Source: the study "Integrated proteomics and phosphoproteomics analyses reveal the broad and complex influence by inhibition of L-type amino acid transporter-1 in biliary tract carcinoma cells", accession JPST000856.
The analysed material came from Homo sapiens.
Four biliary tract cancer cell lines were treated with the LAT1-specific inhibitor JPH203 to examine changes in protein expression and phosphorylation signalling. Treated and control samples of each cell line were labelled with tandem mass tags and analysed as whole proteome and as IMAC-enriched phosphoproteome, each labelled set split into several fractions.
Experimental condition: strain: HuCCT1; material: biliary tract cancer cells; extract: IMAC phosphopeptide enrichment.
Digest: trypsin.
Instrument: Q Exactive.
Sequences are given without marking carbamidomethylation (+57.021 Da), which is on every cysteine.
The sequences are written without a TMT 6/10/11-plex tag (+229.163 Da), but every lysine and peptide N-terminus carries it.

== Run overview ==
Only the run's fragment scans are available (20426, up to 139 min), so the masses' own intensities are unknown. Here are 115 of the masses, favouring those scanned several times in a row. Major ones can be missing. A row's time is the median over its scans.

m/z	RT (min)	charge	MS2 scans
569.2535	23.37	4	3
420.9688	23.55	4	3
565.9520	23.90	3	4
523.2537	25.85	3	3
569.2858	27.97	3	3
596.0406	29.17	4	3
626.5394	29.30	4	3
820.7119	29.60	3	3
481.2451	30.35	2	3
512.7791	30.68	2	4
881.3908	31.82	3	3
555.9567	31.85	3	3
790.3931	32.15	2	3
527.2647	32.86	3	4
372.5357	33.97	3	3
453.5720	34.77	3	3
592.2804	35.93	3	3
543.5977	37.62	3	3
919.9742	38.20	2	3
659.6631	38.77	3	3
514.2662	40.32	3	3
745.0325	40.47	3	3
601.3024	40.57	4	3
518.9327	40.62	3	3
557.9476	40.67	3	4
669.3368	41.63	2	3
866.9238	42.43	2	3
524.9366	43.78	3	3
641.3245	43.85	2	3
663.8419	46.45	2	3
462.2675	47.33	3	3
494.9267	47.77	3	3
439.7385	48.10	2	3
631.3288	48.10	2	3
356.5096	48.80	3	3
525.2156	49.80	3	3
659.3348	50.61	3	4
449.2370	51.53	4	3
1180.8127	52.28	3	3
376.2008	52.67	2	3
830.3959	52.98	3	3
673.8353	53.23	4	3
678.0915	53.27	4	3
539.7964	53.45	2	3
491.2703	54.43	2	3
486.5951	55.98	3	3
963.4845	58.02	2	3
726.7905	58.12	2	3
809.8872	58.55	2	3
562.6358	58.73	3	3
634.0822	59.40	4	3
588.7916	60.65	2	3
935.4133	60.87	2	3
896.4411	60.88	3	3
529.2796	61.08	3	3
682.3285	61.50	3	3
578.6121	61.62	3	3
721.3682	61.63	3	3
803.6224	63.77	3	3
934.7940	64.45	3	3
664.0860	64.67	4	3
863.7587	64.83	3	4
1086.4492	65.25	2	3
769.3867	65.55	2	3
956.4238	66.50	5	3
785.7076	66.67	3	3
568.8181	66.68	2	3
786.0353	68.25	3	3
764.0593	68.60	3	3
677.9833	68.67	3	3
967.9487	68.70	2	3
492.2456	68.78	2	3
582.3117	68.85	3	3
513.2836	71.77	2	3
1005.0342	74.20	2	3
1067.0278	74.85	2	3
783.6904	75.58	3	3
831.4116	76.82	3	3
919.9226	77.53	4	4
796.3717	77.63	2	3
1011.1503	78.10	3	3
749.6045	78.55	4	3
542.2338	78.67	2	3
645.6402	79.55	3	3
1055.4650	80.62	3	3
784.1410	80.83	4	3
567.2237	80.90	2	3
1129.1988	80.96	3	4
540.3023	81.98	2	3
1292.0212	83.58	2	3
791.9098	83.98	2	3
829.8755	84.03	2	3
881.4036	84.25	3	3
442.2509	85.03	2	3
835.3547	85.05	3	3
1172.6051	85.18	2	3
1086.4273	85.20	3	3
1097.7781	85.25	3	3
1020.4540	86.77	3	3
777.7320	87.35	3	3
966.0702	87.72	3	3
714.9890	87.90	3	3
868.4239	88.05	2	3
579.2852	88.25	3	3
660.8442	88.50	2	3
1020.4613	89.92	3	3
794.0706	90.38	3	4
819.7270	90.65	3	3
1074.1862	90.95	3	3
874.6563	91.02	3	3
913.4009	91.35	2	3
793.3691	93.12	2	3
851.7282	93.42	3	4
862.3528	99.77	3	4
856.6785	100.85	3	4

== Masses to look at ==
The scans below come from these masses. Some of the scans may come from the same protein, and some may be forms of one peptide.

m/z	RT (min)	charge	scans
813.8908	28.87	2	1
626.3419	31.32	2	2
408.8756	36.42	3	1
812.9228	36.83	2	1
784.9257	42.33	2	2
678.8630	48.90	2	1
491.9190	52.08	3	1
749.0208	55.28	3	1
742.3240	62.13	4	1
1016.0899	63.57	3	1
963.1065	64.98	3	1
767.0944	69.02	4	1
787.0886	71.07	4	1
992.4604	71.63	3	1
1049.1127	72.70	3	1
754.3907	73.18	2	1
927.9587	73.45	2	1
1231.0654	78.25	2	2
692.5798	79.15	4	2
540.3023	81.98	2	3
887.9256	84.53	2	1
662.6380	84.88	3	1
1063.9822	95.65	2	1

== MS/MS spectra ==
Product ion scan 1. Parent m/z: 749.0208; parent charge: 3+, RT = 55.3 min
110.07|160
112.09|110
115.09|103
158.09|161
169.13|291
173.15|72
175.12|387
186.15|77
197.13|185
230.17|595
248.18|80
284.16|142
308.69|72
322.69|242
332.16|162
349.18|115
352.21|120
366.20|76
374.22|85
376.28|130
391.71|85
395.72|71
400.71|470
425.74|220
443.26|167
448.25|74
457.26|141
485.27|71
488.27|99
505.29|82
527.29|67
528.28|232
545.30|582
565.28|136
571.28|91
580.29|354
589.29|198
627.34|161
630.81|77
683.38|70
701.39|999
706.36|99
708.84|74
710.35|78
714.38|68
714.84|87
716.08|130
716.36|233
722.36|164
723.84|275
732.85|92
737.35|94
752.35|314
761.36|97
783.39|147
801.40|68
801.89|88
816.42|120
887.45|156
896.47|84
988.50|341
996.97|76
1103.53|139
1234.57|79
Peak identities:
m/z 175.12: y1
m/z 349.18: y3
m/z 448.25: y4
m/z 545.30: y5
m/z 701.39: y7
m/z 816.42: y8
m/z 887.45: y9
m/z 988.50: y10
m/z 1103.53: y11
m/z 1234.57: y12
m/z 374.22: b2
m/z 488.27: b3
m/z 322.69: b4(2+)
m/z 366.20: b5(2+)
m/z 158.09: y1-NH3
m/z 332.16: y3-NH3
m/z 527.29: y5-H2O
m/z 528.28: y5-NH3
m/z 683.38: y7-H2O
m/z 708.84: y14-H3PO4(2+)
m/z 627.34: b4-NH3
m/z 714.38: b5-NH3
m/z 400.71: b6-H3PO4(2+)
m/z 457.26: b7-H3PO4(2+)
m/z 580.29: b9-H3PO4(2+)
m/z 630.81: b10-H3PO4(2+)
m/z 723.84: b12-H3PO4(2+)
m/z 752.35: b13-H3PO4(2+)
m/z 801.89: b14-H3PO4(2+)
m/z 716.36: prec-H3PO4(3+)
m/z 169.13: int VP-CO
m/z 197.13: int VP
m/z 284.16: int PVS
m/z 112.09: imm. R-NH3
m/z 230.17: cleaved tag
Possible identities:
1. GSNRSS[Phospho]LMDTADGVPVSSR: 95%

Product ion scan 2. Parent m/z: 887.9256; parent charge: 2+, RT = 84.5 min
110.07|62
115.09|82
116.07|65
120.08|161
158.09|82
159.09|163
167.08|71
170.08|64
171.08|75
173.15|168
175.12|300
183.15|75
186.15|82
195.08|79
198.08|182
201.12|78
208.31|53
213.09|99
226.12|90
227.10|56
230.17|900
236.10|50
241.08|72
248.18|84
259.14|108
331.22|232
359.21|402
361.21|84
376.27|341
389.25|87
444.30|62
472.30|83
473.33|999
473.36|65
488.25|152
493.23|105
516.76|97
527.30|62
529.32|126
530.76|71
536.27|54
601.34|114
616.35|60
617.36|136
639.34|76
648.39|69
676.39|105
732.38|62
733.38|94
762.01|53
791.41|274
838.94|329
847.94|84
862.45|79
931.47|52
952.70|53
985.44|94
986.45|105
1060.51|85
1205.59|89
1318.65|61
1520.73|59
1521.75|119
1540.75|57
Peak identities:
m/z 175.12: y1
m/z 389.25: y3
m/z 617.36: y5
m/z 359.21: b1
m/z 472.30: b2
m/z 529.32: b3
m/z 676.39: b4
m/z 791.41: b5
m/z 862.45: b6
m/z 158.09: y1-NH3
m/z 259.14: y2-NH3
m/z 1205.59: y11-H3PO4
m/z 1318.65: y12-H3PO4
m/z 931.47: b7-H3PO4
m/z 1060.51: b8-H3PO4
m/z 331.22: a1
m/z 444.30: a2
m/z 648.39: a4
m/z 838.94: prec-H3PO4(2+)
m/z 120.08: imm. F
m/z 230.17: cleaved tag
Possible identities:
1. ELGFDAS[Phospho]EVELTR: 99%

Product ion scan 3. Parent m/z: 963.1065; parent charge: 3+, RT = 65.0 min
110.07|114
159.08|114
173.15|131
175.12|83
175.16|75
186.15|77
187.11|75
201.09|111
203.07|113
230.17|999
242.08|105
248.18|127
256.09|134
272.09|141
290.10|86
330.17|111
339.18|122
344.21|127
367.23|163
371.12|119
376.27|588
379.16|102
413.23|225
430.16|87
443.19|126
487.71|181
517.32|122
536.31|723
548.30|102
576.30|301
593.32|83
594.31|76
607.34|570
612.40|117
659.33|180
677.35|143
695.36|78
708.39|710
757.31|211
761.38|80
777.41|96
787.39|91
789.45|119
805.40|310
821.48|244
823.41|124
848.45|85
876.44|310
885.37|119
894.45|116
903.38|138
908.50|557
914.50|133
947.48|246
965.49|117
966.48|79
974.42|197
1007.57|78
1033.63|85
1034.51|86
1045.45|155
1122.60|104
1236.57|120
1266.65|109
Peak identities:
m/z 376.27: y1
m/z 536.31: y2
m/z 607.34: y3
m/z 708.39: y4
m/z 821.48: y5
m/z 908.50: y6
m/z 1007.57: y7
m/z 1122.60: y8
m/z 1266.65: y10
m/z 344.21: b2
m/z 903.38: b6
m/z 974.42: b7
m/z 1045.45: b8
m/z 413.23: b3-H3PO4
m/z 576.30: b4-H3PO4
m/z 677.35: b5-H3PO4
m/z 757.31: b5-H2O
m/z 805.40: b6-H3PO4
m/z 885.37: b6-H2O
m/z 876.44: b7-H3PO4
m/z 947.48: b8-H3PO4
m/z 1034.51: b9-H3PO4
m/z 1236.57: b11-H3PO4
m/z 159.08: int AS
m/z 187.11: int VS
m/z 203.07: int SD
m/z 272.09: int SSD-H2O
m/z 290.10: int SSD
m/z 230.17: cleaved tag
Possible identities:
1. GGS[Phospho]YTQAASSDSAQGSDVSLTACK with an M+1 precursor: 98%

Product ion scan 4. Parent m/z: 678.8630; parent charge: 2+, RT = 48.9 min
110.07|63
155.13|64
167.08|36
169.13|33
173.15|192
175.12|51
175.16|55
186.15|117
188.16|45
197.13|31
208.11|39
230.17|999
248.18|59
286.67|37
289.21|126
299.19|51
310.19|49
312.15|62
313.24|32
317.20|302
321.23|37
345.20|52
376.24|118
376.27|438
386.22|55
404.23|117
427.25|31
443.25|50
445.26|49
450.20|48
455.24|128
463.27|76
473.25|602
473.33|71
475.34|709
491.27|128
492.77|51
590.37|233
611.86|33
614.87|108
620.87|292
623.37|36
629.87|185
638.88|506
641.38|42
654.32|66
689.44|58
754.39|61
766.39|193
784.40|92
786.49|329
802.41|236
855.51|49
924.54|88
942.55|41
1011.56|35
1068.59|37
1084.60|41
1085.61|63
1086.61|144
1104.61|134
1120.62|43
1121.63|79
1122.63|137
Peak identities:
m/z 376.27: y1
m/z 475.34: y2
m/z 473.25: b3
m/z 786.49: y5-H3PO4
m/z 455.24: b3-H2O
m/z 784.40: b6-H3PO4
m/z 445.26: a3
m/z 629.87: prec-H3PO4(2+)
m/z 230.17: cleaved tag
Possible identities:
1. AGDVET[Phospho]VK: 60%

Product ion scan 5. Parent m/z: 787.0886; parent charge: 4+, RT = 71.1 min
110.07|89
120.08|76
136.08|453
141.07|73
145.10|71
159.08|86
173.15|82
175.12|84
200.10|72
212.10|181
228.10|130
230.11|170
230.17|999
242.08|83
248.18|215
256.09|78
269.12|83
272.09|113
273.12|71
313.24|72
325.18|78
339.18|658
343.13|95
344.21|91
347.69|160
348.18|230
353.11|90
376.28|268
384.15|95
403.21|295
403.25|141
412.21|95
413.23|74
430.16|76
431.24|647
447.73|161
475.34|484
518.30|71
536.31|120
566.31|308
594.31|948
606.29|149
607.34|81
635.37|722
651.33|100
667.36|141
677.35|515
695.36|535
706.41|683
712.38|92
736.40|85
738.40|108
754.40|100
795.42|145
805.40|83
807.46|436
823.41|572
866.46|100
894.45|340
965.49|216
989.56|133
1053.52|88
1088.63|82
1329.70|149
Peak identities:
m/z 475.34: y2
m/z 635.37: y3
m/z 706.41: y4
m/z 807.46: y5
m/z 344.21: b2
m/z 431.24: b3
m/z 594.31: b4
m/z 695.36: b5
m/z 823.41: b6
m/z 894.45: b7
m/z 965.49: b8
m/z 989.56: y7-H3PO4
m/z 1088.63: y8-H3PO4
m/z 413.23: b3-H2O
m/z 677.35: b5-H2O
m/z 805.40: b6-H2O
m/z 403.25: a3
m/z 566.31: a4
m/z 667.36: a5
m/z 795.42: a6
m/z 866.46: a7
m/z 141.07: int SA-H2O
m/z 159.08: int SA
m/z 200.10: int QA
m/z 212.10: int TQ-H2O
m/z 230.11: int TQ
m/z 518.30: int CK
m/z 136.08: imm. Y
m/z 230.17: cleaved tag
Possible identities:
1. GGSYTQAAS[Phospho]SDSAQGS[Phospho]DVS[Phospho]LTACKV: 20%
2. GGSYTQAAS[Phospho]SDS[Phospho]AQGSDVS[Phospho]LTACKV: 20%
3. GGSYTQAAS[Phospho]S[Phospho]DSAQGSDVS[Phospho]LTACKV: 15%
4. GGSYTQAASS[Phospho]DS[Phospho]AQGSDVS[Phospho]LTACKV: 15%
Too few site-determining ions to place the modification firmly.

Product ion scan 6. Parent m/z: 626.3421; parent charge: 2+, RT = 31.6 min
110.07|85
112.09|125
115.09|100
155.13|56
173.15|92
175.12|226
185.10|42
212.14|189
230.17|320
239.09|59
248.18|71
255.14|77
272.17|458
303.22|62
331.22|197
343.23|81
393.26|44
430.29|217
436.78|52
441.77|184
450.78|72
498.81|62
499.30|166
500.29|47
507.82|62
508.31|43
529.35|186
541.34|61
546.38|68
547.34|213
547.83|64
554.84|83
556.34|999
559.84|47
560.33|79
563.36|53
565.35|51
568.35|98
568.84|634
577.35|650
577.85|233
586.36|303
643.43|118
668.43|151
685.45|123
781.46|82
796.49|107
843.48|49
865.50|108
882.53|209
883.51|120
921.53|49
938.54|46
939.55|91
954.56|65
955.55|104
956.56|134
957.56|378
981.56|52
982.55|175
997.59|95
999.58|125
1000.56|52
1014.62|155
Peak identities:
m/z 175.12: y1
m/z 272.17: y2
m/z 331.22: b1
m/z 430.29: b2
m/z 529.35: b3
m/z 685.45: b4
m/z 343.23: b4(2+)
m/z 255.14: y2-NH3
m/z 668.43: b4-NH3
m/z 796.49: b5-NH3
m/z 882.53: b6-H3PO4
m/z 441.77: b6-H3PO4(2+)
m/z 303.22: a1
m/z 577.35: prec-H3PO4(2+)
m/z 112.09: imm. R-NH3
m/z 230.17: cleaved tag
Possible identities:
1. TVVRQS[Phospho]PR: 99%

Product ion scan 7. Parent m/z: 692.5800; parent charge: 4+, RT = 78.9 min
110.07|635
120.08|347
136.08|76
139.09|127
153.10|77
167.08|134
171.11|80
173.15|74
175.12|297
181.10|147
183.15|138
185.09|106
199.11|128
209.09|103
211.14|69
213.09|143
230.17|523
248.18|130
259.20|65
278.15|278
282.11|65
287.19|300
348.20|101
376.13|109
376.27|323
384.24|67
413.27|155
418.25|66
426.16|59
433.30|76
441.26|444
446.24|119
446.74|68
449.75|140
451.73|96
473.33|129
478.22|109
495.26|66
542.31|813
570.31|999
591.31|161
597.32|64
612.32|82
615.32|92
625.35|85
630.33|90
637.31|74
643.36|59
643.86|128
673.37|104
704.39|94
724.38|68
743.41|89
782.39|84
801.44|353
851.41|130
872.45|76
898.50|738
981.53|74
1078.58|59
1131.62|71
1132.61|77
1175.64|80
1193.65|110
Peak identities:
m/z 175.12: y1
m/z 478.22: y4
m/z 591.31: y5
m/z 704.39: y6
m/z 801.44: y7
m/z 898.50: y8
m/z 449.75: y8(2+)
m/z 637.31: y11(2+)
m/z 287.19: b1
m/z 384.24: b2
m/z 441.26: b3
m/z 570.31: b4
m/z 782.39: b6
m/z 981.53: y9-H3PO4
m/z 1078.58: y10-H3PO4
m/z 1175.64: y11-H3PO4
m/z 851.41: b7-H3PO4
m/z 259.20: a1
m/z 413.27: a3
m/z 542.31: a4
m/z 171.11: int PT-CO
m/z 181.10: int PT-H2O
m/z 183.15: int PL-CO
m/z 185.09: int PD-CO
m/z 199.11: int PT
m/z 211.14: int PL
m/z 213.09: int PD
m/z 348.20: int PLH
m/z 376.13: int PPT[Phospho]
m/z 643.36: int PTPLHP
m/z 110.07: imm. H
m/z 230.17: cleaved tag
Possible identities:
1. GPGEPDS[Phospho]PTPLHPPT[Phospho]PPILSTDR: 65%
2. GPGEPDS[Phospho]PT[Phospho]PLHPPTPPILSTDR: 20%
3. GPGEPDSPT[Phospho]PLHPPT[Phospho]PPILSTDR: 15%
Too few site-determining ions to place the modification firmly.

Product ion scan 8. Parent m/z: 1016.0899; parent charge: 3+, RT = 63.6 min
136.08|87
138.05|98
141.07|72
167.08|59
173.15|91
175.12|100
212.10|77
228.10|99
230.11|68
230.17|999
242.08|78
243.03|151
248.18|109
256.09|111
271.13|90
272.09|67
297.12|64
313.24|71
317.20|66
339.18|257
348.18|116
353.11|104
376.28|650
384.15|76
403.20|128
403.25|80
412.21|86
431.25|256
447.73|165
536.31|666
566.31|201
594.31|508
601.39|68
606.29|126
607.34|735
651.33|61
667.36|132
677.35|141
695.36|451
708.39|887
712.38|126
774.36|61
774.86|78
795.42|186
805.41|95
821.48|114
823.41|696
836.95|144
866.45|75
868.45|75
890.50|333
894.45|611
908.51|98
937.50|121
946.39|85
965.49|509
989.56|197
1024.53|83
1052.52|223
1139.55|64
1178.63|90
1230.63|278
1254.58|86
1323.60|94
Peak identities:
m/z 376.28: y1
m/z 536.31: y2
m/z 607.34: y3
m/z 708.39: y4
m/z 821.48: y5
m/z 431.25: b3
m/z 594.31: b4
m/z 695.36: b5
m/z 823.41: b6
m/z 894.45: b7
m/z 965.49: b8
m/z 1052.52: b9
m/z 1139.55: b10
m/z 1254.58: b11
m/z 890.50: y6-H3PO4
m/z 989.56: y7-H3PO4
m/z 677.35: b5-H2O
m/z 805.41: b6-H2O
m/z 1323.60: b12-H3PO4
m/z 403.25: a3
m/z 566.31: a4
m/z 667.36: a5
m/z 795.42: a6
m/z 866.45: a7
m/z 937.50: a8
m/z 1024.53: a9
m/z 212.10: int TQ-H2O
m/z 230.11: int TQ
m/z 136.08: imm. Y
m/z 230.17: cleaved tag
Possible identities:
1. GGSYTQAASSDS[Phospho]AQGS[Phospho]DVS[Phospho]LTACK: 90%

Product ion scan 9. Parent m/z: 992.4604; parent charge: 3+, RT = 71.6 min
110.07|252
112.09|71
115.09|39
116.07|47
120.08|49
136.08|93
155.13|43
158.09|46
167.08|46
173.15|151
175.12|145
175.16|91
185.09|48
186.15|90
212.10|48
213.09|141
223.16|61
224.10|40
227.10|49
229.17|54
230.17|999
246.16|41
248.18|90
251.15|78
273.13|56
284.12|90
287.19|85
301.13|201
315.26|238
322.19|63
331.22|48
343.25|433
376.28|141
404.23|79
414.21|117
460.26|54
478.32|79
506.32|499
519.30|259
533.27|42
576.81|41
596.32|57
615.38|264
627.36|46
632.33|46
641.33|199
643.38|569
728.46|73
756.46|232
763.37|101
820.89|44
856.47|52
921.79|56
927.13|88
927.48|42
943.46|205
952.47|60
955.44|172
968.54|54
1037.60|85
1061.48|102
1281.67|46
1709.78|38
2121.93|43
Peak identities:
m/z 175.12: y1
m/z 404.23: y3
m/z 533.27: y4
m/z 1037.60: y6
m/z 519.30: y6(2+)
m/z 576.81: y7(2+)
m/z 1281.67: y8
m/z 641.33: y8(2+)
m/z 763.37: y10(2+)
m/z 820.89: y11(2+)
m/z 343.25: b1
m/z 506.32: b2
m/z 643.38: b3
m/z 322.19: b3(2+)
m/z 756.46: b4
m/z 968.54: b6
m/z 158.09: y1-NH3
m/z 632.33: y8-H2O(2+)
m/z 1709.78: y12-H3PO4
m/z 955.44: y14-H3PO4(2+)
m/z 2121.93: y16-H3PO4
m/z 1061.48: y16-H3PO4(2+)
m/z 315.26: a1
m/z 478.32: a2
m/z 615.38: a3
m/z 728.46: a4
m/z 185.09: int PD-CO
m/z 213.09: int PD
m/z 223.16: int HL-CO
m/z 251.15: int HL
m/z 273.13: int YH-CO
m/z 284.12: int PDA
m/z 301.13: int YH
m/z 414.21: int YHL
m/z 110.07: imm. H
m/z 112.09: imm. R-NH3
m/z 120.08: imm. F
m/z 136.08: imm. Y
m/z 230.17: cleaved tag
Possible identities:
1. IYHLPDAES[Phospho]DEDEDFKEQTR: 99%

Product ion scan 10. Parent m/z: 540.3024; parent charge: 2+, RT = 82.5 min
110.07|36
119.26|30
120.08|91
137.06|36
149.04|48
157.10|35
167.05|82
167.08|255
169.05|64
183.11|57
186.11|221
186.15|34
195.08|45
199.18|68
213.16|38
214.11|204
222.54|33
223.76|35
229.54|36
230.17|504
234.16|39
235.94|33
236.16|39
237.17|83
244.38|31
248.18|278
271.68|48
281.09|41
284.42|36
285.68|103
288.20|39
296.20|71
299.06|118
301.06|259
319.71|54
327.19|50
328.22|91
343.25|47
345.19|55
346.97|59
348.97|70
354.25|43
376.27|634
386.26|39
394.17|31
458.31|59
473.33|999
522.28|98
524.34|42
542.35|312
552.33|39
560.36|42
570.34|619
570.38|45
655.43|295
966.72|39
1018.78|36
Peak identities: -
Possible identities: none found

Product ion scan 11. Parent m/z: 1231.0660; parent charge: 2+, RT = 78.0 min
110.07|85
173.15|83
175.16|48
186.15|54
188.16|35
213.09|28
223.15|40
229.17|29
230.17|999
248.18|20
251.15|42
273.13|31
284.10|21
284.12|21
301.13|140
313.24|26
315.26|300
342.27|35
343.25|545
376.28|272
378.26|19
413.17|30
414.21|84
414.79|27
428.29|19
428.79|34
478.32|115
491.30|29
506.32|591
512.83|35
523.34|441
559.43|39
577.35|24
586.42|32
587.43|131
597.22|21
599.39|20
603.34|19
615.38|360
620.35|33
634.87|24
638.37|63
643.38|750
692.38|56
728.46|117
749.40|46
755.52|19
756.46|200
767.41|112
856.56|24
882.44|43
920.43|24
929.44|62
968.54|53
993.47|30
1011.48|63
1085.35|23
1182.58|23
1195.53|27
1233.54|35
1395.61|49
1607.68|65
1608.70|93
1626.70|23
Against scan 9, the neutral mass is about 514.24 Da lighter. The peaks in common include that scan's b1, b2, b3, b4 and b6. Moved by the same mass: scan 9's y6 to 523.34 (y2 here), y8 to 767.41 (y4 here).
Peak identities:
m/z 376.28: y1
m/z 523.34: y2
m/z 638.37: y3
m/z 767.41: y4
m/z 882.44: y5
m/z 1011.48: y6
m/z 343.25: b1
m/z 506.32: b2
m/z 643.38: b3
m/z 756.46: b4
m/z 968.54: b6
m/z 749.40: y4-H2O
m/z 993.47: y6-H2O
m/z 1195.53: y8-H3PO4
m/z 1395.61: y10-H3PO4
m/z 1607.68: y12-H3PO4
m/z 315.26: a1
m/z 478.32: a2
m/z 615.38: a3
m/z 728.46: a4
m/z 213.09: int PD
m/z 223.15: int HL-CO
m/z 251.15: int HL
m/z 273.13: int YH-CO
m/z 284.12: int PDA
m/z 301.13: int YH
m/z 413.17: int PDAE
m/z 414.21: int YHL
m/z 110.07: imm. H
m/z 230.17: cleaved tag
Possible identities:
1. IYHLPDAES[Phospho]DEDEDFK: 99%

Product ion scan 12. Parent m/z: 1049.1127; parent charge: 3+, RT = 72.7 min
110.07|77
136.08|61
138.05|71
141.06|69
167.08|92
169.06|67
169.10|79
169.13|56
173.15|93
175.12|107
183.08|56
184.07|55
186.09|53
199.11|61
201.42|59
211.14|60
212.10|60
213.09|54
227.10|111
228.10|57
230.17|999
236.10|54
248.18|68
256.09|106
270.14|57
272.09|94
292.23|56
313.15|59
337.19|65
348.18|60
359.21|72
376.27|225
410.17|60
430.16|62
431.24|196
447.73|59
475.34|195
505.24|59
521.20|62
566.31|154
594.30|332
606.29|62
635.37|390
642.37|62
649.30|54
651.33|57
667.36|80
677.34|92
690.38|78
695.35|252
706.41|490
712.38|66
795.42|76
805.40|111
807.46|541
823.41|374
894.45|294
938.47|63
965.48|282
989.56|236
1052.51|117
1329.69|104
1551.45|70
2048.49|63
Peak identities:
m/z 475.34: y2
m/z 635.37: y3
m/z 706.41: y4
m/z 807.46: y5
m/z 431.24: b3
m/z 594.30: b4
m/z 695.35: b5
m/z 823.41: b6
m/z 894.45: b7
m/z 965.48: b8
m/z 1052.51: b9
m/z 989.56: y7-H3PO4
m/z 677.34: b5-H2O
m/z 805.40: b6-H2O
m/z 566.31: a4
m/z 667.36: a5
m/z 795.42: a6
m/z 186.09: int QG
m/z 690.38: int TACK
m/z 136.08: imm. Y
m/z 230.17: cleaved tag
Possible identities:
1. GGSYTQAASSDS[Phospho]AQGS[Phospho]DVS[Phospho]LTACKV: 30%
2. GGSYTQAASS[Phospho]DSAQGS[Phospho]DVS[Phospho]LTACKV: 30%
3. GGSYTQAASS[Phospho]DS[Phospho]AQGSDVS[Phospho]LTACKV: 20%
Too few site-determining ions to place the modification firmly.

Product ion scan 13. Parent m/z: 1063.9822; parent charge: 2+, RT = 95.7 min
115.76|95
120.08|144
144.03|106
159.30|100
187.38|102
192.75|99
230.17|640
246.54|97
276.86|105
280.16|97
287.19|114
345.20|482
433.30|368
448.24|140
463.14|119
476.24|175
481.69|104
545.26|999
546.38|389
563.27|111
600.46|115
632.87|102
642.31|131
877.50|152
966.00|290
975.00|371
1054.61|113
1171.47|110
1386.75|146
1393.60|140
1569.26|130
Peak identities:
m/z 433.30: y2
m/z 546.38: y3
m/z 877.50: y6
m/z 345.20: b1
m/z 476.24: b2
m/z 1386.75: y11-H3PO4
m/z 545.26: b3-H3PO4
m/z 642.31: b4-H3PO4
m/z 448.24: a2
m/z 230.17: cleaved tag
Possible identities:
1. DMS[Phospho]PLS[Phospho]ETEMALGK: 60%
2. DMS[Phospho]PLSET[Phospho]EMALGK: 35%
Too few site-determining ions to place the modification firmly.

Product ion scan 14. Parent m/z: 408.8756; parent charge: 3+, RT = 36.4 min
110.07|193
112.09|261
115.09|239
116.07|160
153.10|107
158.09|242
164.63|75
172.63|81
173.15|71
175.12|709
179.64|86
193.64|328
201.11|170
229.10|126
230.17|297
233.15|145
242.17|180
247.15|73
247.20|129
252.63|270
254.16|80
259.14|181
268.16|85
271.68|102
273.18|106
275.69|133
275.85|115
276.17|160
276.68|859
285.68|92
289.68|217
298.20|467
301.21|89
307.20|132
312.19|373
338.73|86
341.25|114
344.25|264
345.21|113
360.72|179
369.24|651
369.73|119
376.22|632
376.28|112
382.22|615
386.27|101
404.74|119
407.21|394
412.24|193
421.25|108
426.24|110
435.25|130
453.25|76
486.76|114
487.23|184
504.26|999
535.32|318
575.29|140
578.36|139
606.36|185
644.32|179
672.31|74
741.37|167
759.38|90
Peak identities:
m/z 175.12: y1
m/z 276.17: y2
m/z 407.21: y3
m/z 504.26: y4
m/z 252.63: y4(2+)
m/z 575.29: y5
m/z 386.27: b1
m/z 193.64: b1(2+)
m/z 242.17: b2(2+)
m/z 158.09: y1-NH3
m/z 259.14: y2-NH3
m/z 487.23: y4-NH3
m/z 644.32: y6-H3PO4
m/z 741.37: y7-H3PO4
m/z 276.68: b3-H3PO4(2+)
m/z 312.19: b4-H3PO4(2+)
m/z 360.72: b5-H3PO4(2+)
m/z 426.24: b6-H3PO4(2+)
m/z 376.22: prec-H3PO4(3+)
m/z 201.11: int PM-CO
m/z 229.10: int PM
m/z 112.09: imm. R-NH3
m/z 230.17: cleaved tag
Possible identities:
1. RPS[Phospho]APMTR: 99%

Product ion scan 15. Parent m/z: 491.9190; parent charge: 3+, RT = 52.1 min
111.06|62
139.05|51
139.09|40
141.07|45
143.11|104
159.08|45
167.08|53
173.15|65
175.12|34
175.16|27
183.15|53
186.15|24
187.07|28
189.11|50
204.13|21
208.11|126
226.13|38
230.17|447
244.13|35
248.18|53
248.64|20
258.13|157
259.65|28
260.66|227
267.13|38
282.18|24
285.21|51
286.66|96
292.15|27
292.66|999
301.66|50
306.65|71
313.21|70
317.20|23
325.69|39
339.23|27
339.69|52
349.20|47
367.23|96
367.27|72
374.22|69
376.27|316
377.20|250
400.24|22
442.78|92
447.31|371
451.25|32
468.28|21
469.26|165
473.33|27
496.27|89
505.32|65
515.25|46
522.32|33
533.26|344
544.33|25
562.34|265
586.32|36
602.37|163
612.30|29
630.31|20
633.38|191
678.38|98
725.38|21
Peak identities:
m/z 376.27: y1
m/z 447.31: y2
m/z 562.34: y3
m/z 633.38: y4
m/z 377.20: b1
m/z 544.33: y3-H2O
m/z 400.24: b2-CH4SO
m/z 533.26: b3-H3PO4
m/z 630.31: b4-H3PO4
m/z 282.18: int PLA
m/z 230.17: cleaved tag
Possible identities:
1. M[Oxidation]SS[Phospho]PLADAK: 80%
2. M[Oxidation]S[Phospho]SPLADAK: 15%
Too few site-determining ions to place the modification firmly.

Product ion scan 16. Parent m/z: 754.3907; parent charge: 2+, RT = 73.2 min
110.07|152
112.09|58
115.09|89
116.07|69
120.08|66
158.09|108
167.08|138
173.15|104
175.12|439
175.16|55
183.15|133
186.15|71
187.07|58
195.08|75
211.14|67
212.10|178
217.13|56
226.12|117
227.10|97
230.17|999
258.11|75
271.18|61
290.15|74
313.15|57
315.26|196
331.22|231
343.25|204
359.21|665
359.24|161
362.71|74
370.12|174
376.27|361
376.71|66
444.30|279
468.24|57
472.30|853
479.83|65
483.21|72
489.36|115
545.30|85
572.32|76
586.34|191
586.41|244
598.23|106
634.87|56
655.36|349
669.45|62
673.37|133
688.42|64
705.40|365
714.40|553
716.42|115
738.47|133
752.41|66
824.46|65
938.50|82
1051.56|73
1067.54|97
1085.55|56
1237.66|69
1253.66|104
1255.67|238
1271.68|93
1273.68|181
Peak identities:
m/z 175.12: y1
m/z 359.24: y3
m/z 545.30: y5
m/z 343.25: b1
m/z 472.30: b2
m/z 586.34: b3
m/z 158.09: y1-NH3
m/z 271.18: y2-NH3
m/z 824.46: y8-H3PO4
m/z 938.50: y9-H3PO4
m/z 1067.54: y10-H3PO4
m/z 655.36: b4-H3PO4
m/z 752.41: b5-H3PO4
m/z 1051.56: b8-H3PO4
m/z 315.26: a1
m/z 444.30: a2
m/z 705.40: prec-H3PO4(2+)
m/z 258.11: int GEA
m/z 468.24: int PLGEA
m/z 112.09: imm. R-NH3
m/z 230.17: cleaved tag
Possible identities:
1. LENS[Phospho]PLGEALR: 99%

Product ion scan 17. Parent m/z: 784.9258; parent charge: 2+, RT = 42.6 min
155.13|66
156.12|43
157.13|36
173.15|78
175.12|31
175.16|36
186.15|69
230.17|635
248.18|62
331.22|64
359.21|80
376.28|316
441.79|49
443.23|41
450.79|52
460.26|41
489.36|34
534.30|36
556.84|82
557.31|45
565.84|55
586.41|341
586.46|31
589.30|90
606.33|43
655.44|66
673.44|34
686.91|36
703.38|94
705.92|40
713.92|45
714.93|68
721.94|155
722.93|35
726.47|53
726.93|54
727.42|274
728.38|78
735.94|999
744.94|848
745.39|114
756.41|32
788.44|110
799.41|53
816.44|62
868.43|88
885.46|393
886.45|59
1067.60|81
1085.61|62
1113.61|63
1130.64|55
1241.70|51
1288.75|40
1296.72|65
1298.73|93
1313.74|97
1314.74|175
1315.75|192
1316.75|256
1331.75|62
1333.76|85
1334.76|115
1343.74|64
Peak identities:
m/z 376.28: y1
m/z 489.36: y2
m/z 586.41: y3
m/z 359.21: b1
m/z 460.26: b2
m/z 589.30: b3
m/z 816.44: b5
m/z 655.44: y4-H3PO4
m/z 726.47: y5-H3PO4
m/z 441.79: y6-H3PO4(2+)
m/z 556.84: y8-H3PO4(2+)
m/z 728.38: b4-NH3
m/z 799.41: b5-NH3
m/z 885.46: b6-H3PO4
m/z 443.23: b6-H3PO4(2+)
m/z 331.22: a1
m/z 788.44: a5
m/z 735.94: prec-H3PO4(2+)
m/z 230.17: cleaved tag
Possible identities:
1. ETERAS[Phospho]PIK: 99%

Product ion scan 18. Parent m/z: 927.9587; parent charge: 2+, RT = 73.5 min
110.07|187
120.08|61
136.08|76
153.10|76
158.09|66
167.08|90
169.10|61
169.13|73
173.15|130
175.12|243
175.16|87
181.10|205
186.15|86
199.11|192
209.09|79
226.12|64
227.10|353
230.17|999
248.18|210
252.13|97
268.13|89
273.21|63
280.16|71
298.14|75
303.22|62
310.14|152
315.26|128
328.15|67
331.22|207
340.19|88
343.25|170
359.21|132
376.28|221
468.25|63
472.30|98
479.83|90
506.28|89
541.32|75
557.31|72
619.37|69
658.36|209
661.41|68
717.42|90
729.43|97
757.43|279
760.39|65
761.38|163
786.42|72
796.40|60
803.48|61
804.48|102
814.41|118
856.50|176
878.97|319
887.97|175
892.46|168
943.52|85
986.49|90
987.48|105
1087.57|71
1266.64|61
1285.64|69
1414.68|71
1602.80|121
Peak identities:
m/z 175.12: y1
m/z 717.42: y6
m/z 943.52: y8
m/z 1087.57: y10
m/z 343.25: b1
m/z 472.30: b2
m/z 158.09: y1-NH3
m/z 1285.64: y12-H3PO4
m/z 1414.68: y13-H3PO4
m/z 541.32: b3-H3PO4
m/z 814.41: b6-H3PO4
m/z 315.26: a1
m/z 878.97: prec-H3PO4(2+)
m/z 230.17: cleaved tag
Possible identities:
1. LES[Phospho]EGSPETLTNLR: 90%
2. LESEGS[Phospho]PETLTNLR: 5%
Too few site-determining ions to place the modification firmly.

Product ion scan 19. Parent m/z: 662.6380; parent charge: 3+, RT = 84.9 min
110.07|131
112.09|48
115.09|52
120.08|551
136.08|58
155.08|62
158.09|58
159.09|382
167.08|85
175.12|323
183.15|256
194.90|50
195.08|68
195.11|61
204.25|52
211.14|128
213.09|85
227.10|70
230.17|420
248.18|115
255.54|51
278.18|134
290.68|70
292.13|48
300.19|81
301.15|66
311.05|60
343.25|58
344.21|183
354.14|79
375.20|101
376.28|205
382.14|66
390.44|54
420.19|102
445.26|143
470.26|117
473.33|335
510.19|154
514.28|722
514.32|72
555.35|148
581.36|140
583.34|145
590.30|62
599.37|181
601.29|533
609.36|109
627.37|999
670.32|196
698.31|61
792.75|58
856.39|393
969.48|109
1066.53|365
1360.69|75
Peak identities:
m/z 175.12: y1
m/z 375.20: y3
m/z 601.29: y5
m/z 301.15: y5(2+)
m/z 344.21: b1
m/z 445.26: b2
m/z 158.09: y1-NH3
m/z 670.32: y6-H3PO4
m/z 856.39: y7-H3PO4
m/z 969.48: y8-H3PO4
m/z 1066.53: y9-H3PO4
m/z 514.28: b3-H3PO4
m/z 627.37: b4-H3PO4
m/z 183.15: int LP-CO
m/z 195.11: int PP
m/z 211.14: int LP
m/z 227.10: int PE
m/z 382.14: int TS[Phospho]L
m/z 112.09: imm. R-NH3
m/z 159.09: imm. W
m/z 230.17: cleaved tag
Possible identities:
1. NTS[Phospho]LPPLWS[Phospho]PEAER: 98%

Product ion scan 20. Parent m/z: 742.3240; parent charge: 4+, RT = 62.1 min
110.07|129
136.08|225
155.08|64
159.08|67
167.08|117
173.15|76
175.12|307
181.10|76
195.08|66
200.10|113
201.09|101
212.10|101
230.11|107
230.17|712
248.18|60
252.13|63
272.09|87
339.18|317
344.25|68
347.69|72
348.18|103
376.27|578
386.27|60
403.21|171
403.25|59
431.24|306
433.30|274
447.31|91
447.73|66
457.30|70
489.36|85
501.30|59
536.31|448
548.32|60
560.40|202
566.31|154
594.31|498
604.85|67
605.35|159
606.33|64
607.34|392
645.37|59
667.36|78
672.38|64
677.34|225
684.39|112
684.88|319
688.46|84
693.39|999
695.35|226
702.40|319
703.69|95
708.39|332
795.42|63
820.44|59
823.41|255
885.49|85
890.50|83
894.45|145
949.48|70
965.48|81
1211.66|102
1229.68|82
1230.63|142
Peak identities:
m/z 376.27: y1
m/z 536.31: y2
m/z 607.34: y3
m/z 708.39: y4
m/z 431.24: b3
m/z 594.31: b4
m/z 695.35: b5
m/z 823.41: b6
m/z 894.45: b7
m/z 965.48: b8
m/z 890.50: y6-H3PO4
m/z 677.34: b5-H2O
m/z 403.25: a3
m/z 566.31: a4
m/z 667.36: a5
m/z 795.42: a6
m/z 136.08: imm. Y
m/z 230.17: cleaved tag
Possible identities:
1. GGSYTQAAS[Phospho]SDSAQGSDVS[Phospho]LTACK: 15%
2. GGSYTQAASSDSAQGS[Phospho]DVS[Phospho]LTACK: 15%
3. GGSYTQAASS[Phospho]DSAQGSDVS[Phospho]LTACK: 15%
4. GGSYTQAASSDS[Phospho]AQGSDVS[Phospho]LTACK: 15%
Too few site-determining ions to place the modification firmly.

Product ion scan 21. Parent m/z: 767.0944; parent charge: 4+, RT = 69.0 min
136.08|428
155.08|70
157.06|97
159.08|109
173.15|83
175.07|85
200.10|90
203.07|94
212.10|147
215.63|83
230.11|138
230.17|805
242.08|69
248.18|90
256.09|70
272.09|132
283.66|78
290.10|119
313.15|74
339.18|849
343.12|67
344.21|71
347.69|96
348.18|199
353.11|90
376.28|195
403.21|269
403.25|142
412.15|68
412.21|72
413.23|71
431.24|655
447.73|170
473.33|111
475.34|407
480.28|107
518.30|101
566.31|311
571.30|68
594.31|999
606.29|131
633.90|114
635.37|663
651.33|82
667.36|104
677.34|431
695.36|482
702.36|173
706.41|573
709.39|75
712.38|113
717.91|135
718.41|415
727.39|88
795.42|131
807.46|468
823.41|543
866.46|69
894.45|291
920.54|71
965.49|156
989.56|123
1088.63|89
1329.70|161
Peak identities:
m/z 475.34: y2
m/z 635.37: y3
m/z 706.41: y4
m/z 807.46: y5
m/z 920.54: y6
m/z 651.33: y9(2+)
m/z 344.21: b2
m/z 431.24: b3
m/z 594.31: b4
m/z 695.36: b5
m/z 823.41: b6
m/z 894.45: b7
m/z 965.49: b8
m/z 989.56: y7-H3PO4
m/z 1088.63: y8-H3PO4
m/z 413.23: b3-H2O
m/z 677.34: b5-H2O
m/z 403.25: a3
m/z 566.31: a4
m/z 667.36: a5
m/z 795.42: a6
m/z 866.46: a7
m/z 159.08: int SA
m/z 175.07: int SD-CO
m/z 200.10: int QA
m/z 203.07: int SD
m/z 212.10: int TQ-H2O
m/z 230.11: int TQ
m/z 272.09: int SDS-H2O
m/z 290.10: int SDS
m/z 518.30: int CK
m/z 136.08: imm. Y
m/z 230.17: cleaved tag
Possible identities:
1. GGSYTQAAS[Phospho]SDSAQGSDVS[Phospho]LTACKV: 25%
2. GGSYTQAASSDSAQGS[Phospho]DVS[Phospho]LTACKV: 25%
3. GGSYTQAASS[Phospho]DSAQGSDVS[Phospho]LTACKV: 20%
4. GGSYTQAASSDS[Phospho]AQGSDVS[Phospho]LTACKV: 20%
Too few site-determining ions to place the modification firmly.

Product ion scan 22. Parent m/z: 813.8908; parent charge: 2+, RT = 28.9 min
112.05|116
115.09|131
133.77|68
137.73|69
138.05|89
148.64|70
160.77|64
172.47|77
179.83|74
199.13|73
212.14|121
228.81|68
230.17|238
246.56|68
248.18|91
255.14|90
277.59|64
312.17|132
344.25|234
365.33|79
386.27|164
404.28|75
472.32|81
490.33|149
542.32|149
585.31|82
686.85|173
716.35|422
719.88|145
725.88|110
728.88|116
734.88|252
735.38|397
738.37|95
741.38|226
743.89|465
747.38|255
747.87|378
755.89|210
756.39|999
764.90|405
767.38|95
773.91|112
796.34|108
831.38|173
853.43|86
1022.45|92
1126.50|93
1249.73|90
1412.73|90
Peak identities:
m/z 585.31: y7
m/z 716.35: y8
m/z 831.38: y9
m/z 386.27: b1
m/z 255.14: y2-NH3
m/z 312.17: y3-NH3
m/z 542.32: b3-H3PO4
m/z 764.90: prec-H3PO4(2+)
m/z 230.17: cleaved tag
Possible identities:
1. RSS[Phospho]RDMAGGAGPR: 60%
2. RS[Phospho]SRDMAGGAGPR: 30%
Too few site-determining ions to place the modification firmly.

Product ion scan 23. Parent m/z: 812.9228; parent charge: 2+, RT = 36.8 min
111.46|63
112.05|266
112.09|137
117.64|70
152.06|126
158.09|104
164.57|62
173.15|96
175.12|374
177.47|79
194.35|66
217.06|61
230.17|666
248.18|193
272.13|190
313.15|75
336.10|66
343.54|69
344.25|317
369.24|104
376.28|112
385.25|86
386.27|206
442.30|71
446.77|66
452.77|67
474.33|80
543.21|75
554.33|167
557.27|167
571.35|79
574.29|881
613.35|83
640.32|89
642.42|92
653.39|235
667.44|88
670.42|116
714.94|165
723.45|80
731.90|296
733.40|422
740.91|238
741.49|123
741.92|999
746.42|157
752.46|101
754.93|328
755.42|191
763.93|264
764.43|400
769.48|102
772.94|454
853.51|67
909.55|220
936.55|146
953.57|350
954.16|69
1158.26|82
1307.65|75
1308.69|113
Peak identities:
m/z 175.12: y1
m/z 574.29: y5
m/z 386.27: b1
m/z 571.35: b3
m/z 670.42: b4
m/z 769.48: b5
m/z 158.09: y1-NH3
m/z 272.13: y2-NH3
m/z 557.27: y5-NH3
m/z 554.33: b3-NH3
m/z 653.39: b4-NH3
m/z 752.46: b5-NH3
m/z 853.51: b6-NH3
m/z 953.57: b7-H3PO4
m/z 642.42: a4
m/z 741.49: a5
m/z 763.93: prec-H3PO4(2+)
m/z 112.09: imm. R-NH3
m/z 230.17: cleaved tag
Possible identities:
1. RANVVTT[Phospho]PSTNR: 95%

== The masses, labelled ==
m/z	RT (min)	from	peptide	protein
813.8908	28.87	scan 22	RSS[Phospho]RDMAGGAGPR (site uncertain)	KLC2
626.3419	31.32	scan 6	TVVRQS[Phospho]PR	KMT2A
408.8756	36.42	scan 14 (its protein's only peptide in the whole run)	RPS[Phospho]APMTR	TPGS1 (rests on one peptide)
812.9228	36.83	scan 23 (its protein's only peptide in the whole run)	RANVVTT[Phospho]PSTNR	ANKHD1 (rests on one peptide)
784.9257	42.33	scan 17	ETERAS[Phospho]PIK	MAP4
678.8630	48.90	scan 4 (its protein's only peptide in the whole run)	AGDVET[Phospho]VK (uncertain)	TNKS2, if the peptide is right (rests on one peptide)
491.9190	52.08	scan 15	M[Oxidation]SS[Phospho]PLADAK (site uncertain)	NUP153
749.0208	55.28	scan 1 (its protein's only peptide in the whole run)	GSNRSS[Phospho]LMDTADGVPVSSR	DIP2B (rests on one peptide)
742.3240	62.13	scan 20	GGSYTQAAS[Phospho]SDSAQGSDVS[Phospho]LTACK (only a guess)	HLA-A, if the peptide is right
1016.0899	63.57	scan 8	GGSYTQAASSDS[Phospho]AQGS[Phospho]DVS[Phospho]LTACK	HLA-A
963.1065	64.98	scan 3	GGS[Phospho]YTQAASSDSAQGSDVSLTACK with an M+1 precursor	HLA-A
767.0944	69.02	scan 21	GGSYTQAAS[Phospho]SDSAQGSDVS[Phospho]LTACKV (site uncertain)	HLA-A
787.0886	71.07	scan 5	GGSYTQAAS[Phospho]SDSAQGS[Phospho]DVS[Phospho]LTACKV (only a guess)	HLA-A, if the peptide is right
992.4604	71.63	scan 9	IYHLPDAES[Phospho]DEDEDFKEQTR	SEPTIN2
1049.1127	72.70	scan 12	GGSYTQAASSDS[Phospho]AQGS[Phospho]DVS[Phospho]LTACKV (only a guess)	HLA-A, if the peptide is right
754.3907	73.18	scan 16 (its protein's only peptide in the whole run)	LENS[Phospho]PLGEALR	OCIAD1 (rests on one peptide)
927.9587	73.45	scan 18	LES[Phospho]EGSPETLTNLR (site uncertain)	HACD3
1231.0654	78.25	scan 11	IYHLPDAES[Phospho]DEDEDFK	SEPTIN2
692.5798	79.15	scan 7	GPGEPDS[Phospho]PTPLHPPT[Phospho]PPILSTDR (site uncertain)	KMT2A
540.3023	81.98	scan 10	unassigned	-
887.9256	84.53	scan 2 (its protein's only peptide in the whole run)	ELGFDAS[Phospho]EVELTR	CCN1 (rests on one peptide)
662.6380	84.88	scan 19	NTS[Phospho]LPPLWS[Phospho]PEAER	NUP153
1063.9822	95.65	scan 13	DMS[Phospho]PLS[Phospho]ETEMALGK (site uncertain)	MAP4

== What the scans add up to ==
- Scans 3, 8 and 21: 2 peptides of HLA class I histocompatibility antigen, A alpha chain (HLA-A, P04439). These scans cover residues 341-365 of its 365 residues. Scans 5, 12 and 20 may belong here too.
- Scans 6 and 7: 2 peptides of Histone-lysine N-methyltransferase 2A (KMT2A, Q03164). These scans cover residues 346-353 and 1831-1853 of its 3969 residues.
- Scans 9 and 11: 2 peptides of Septin-2 (SEPTIN2, Q15019). These scans cover residues 210-229 of its 361 residues.
- Scans 13 and 17: 2 peptides of Microtubule-associated protein 4 (MAP4, P27816). These scans cover residues 353-361 and 505-518 of its 1152 residues.
- Scans 15 and 19: 2 peptides of Nuclear pore complex protein Nup153 (NUP153, P49790). These scans cover residues 201-214 and 318-326 of its 1475 residues.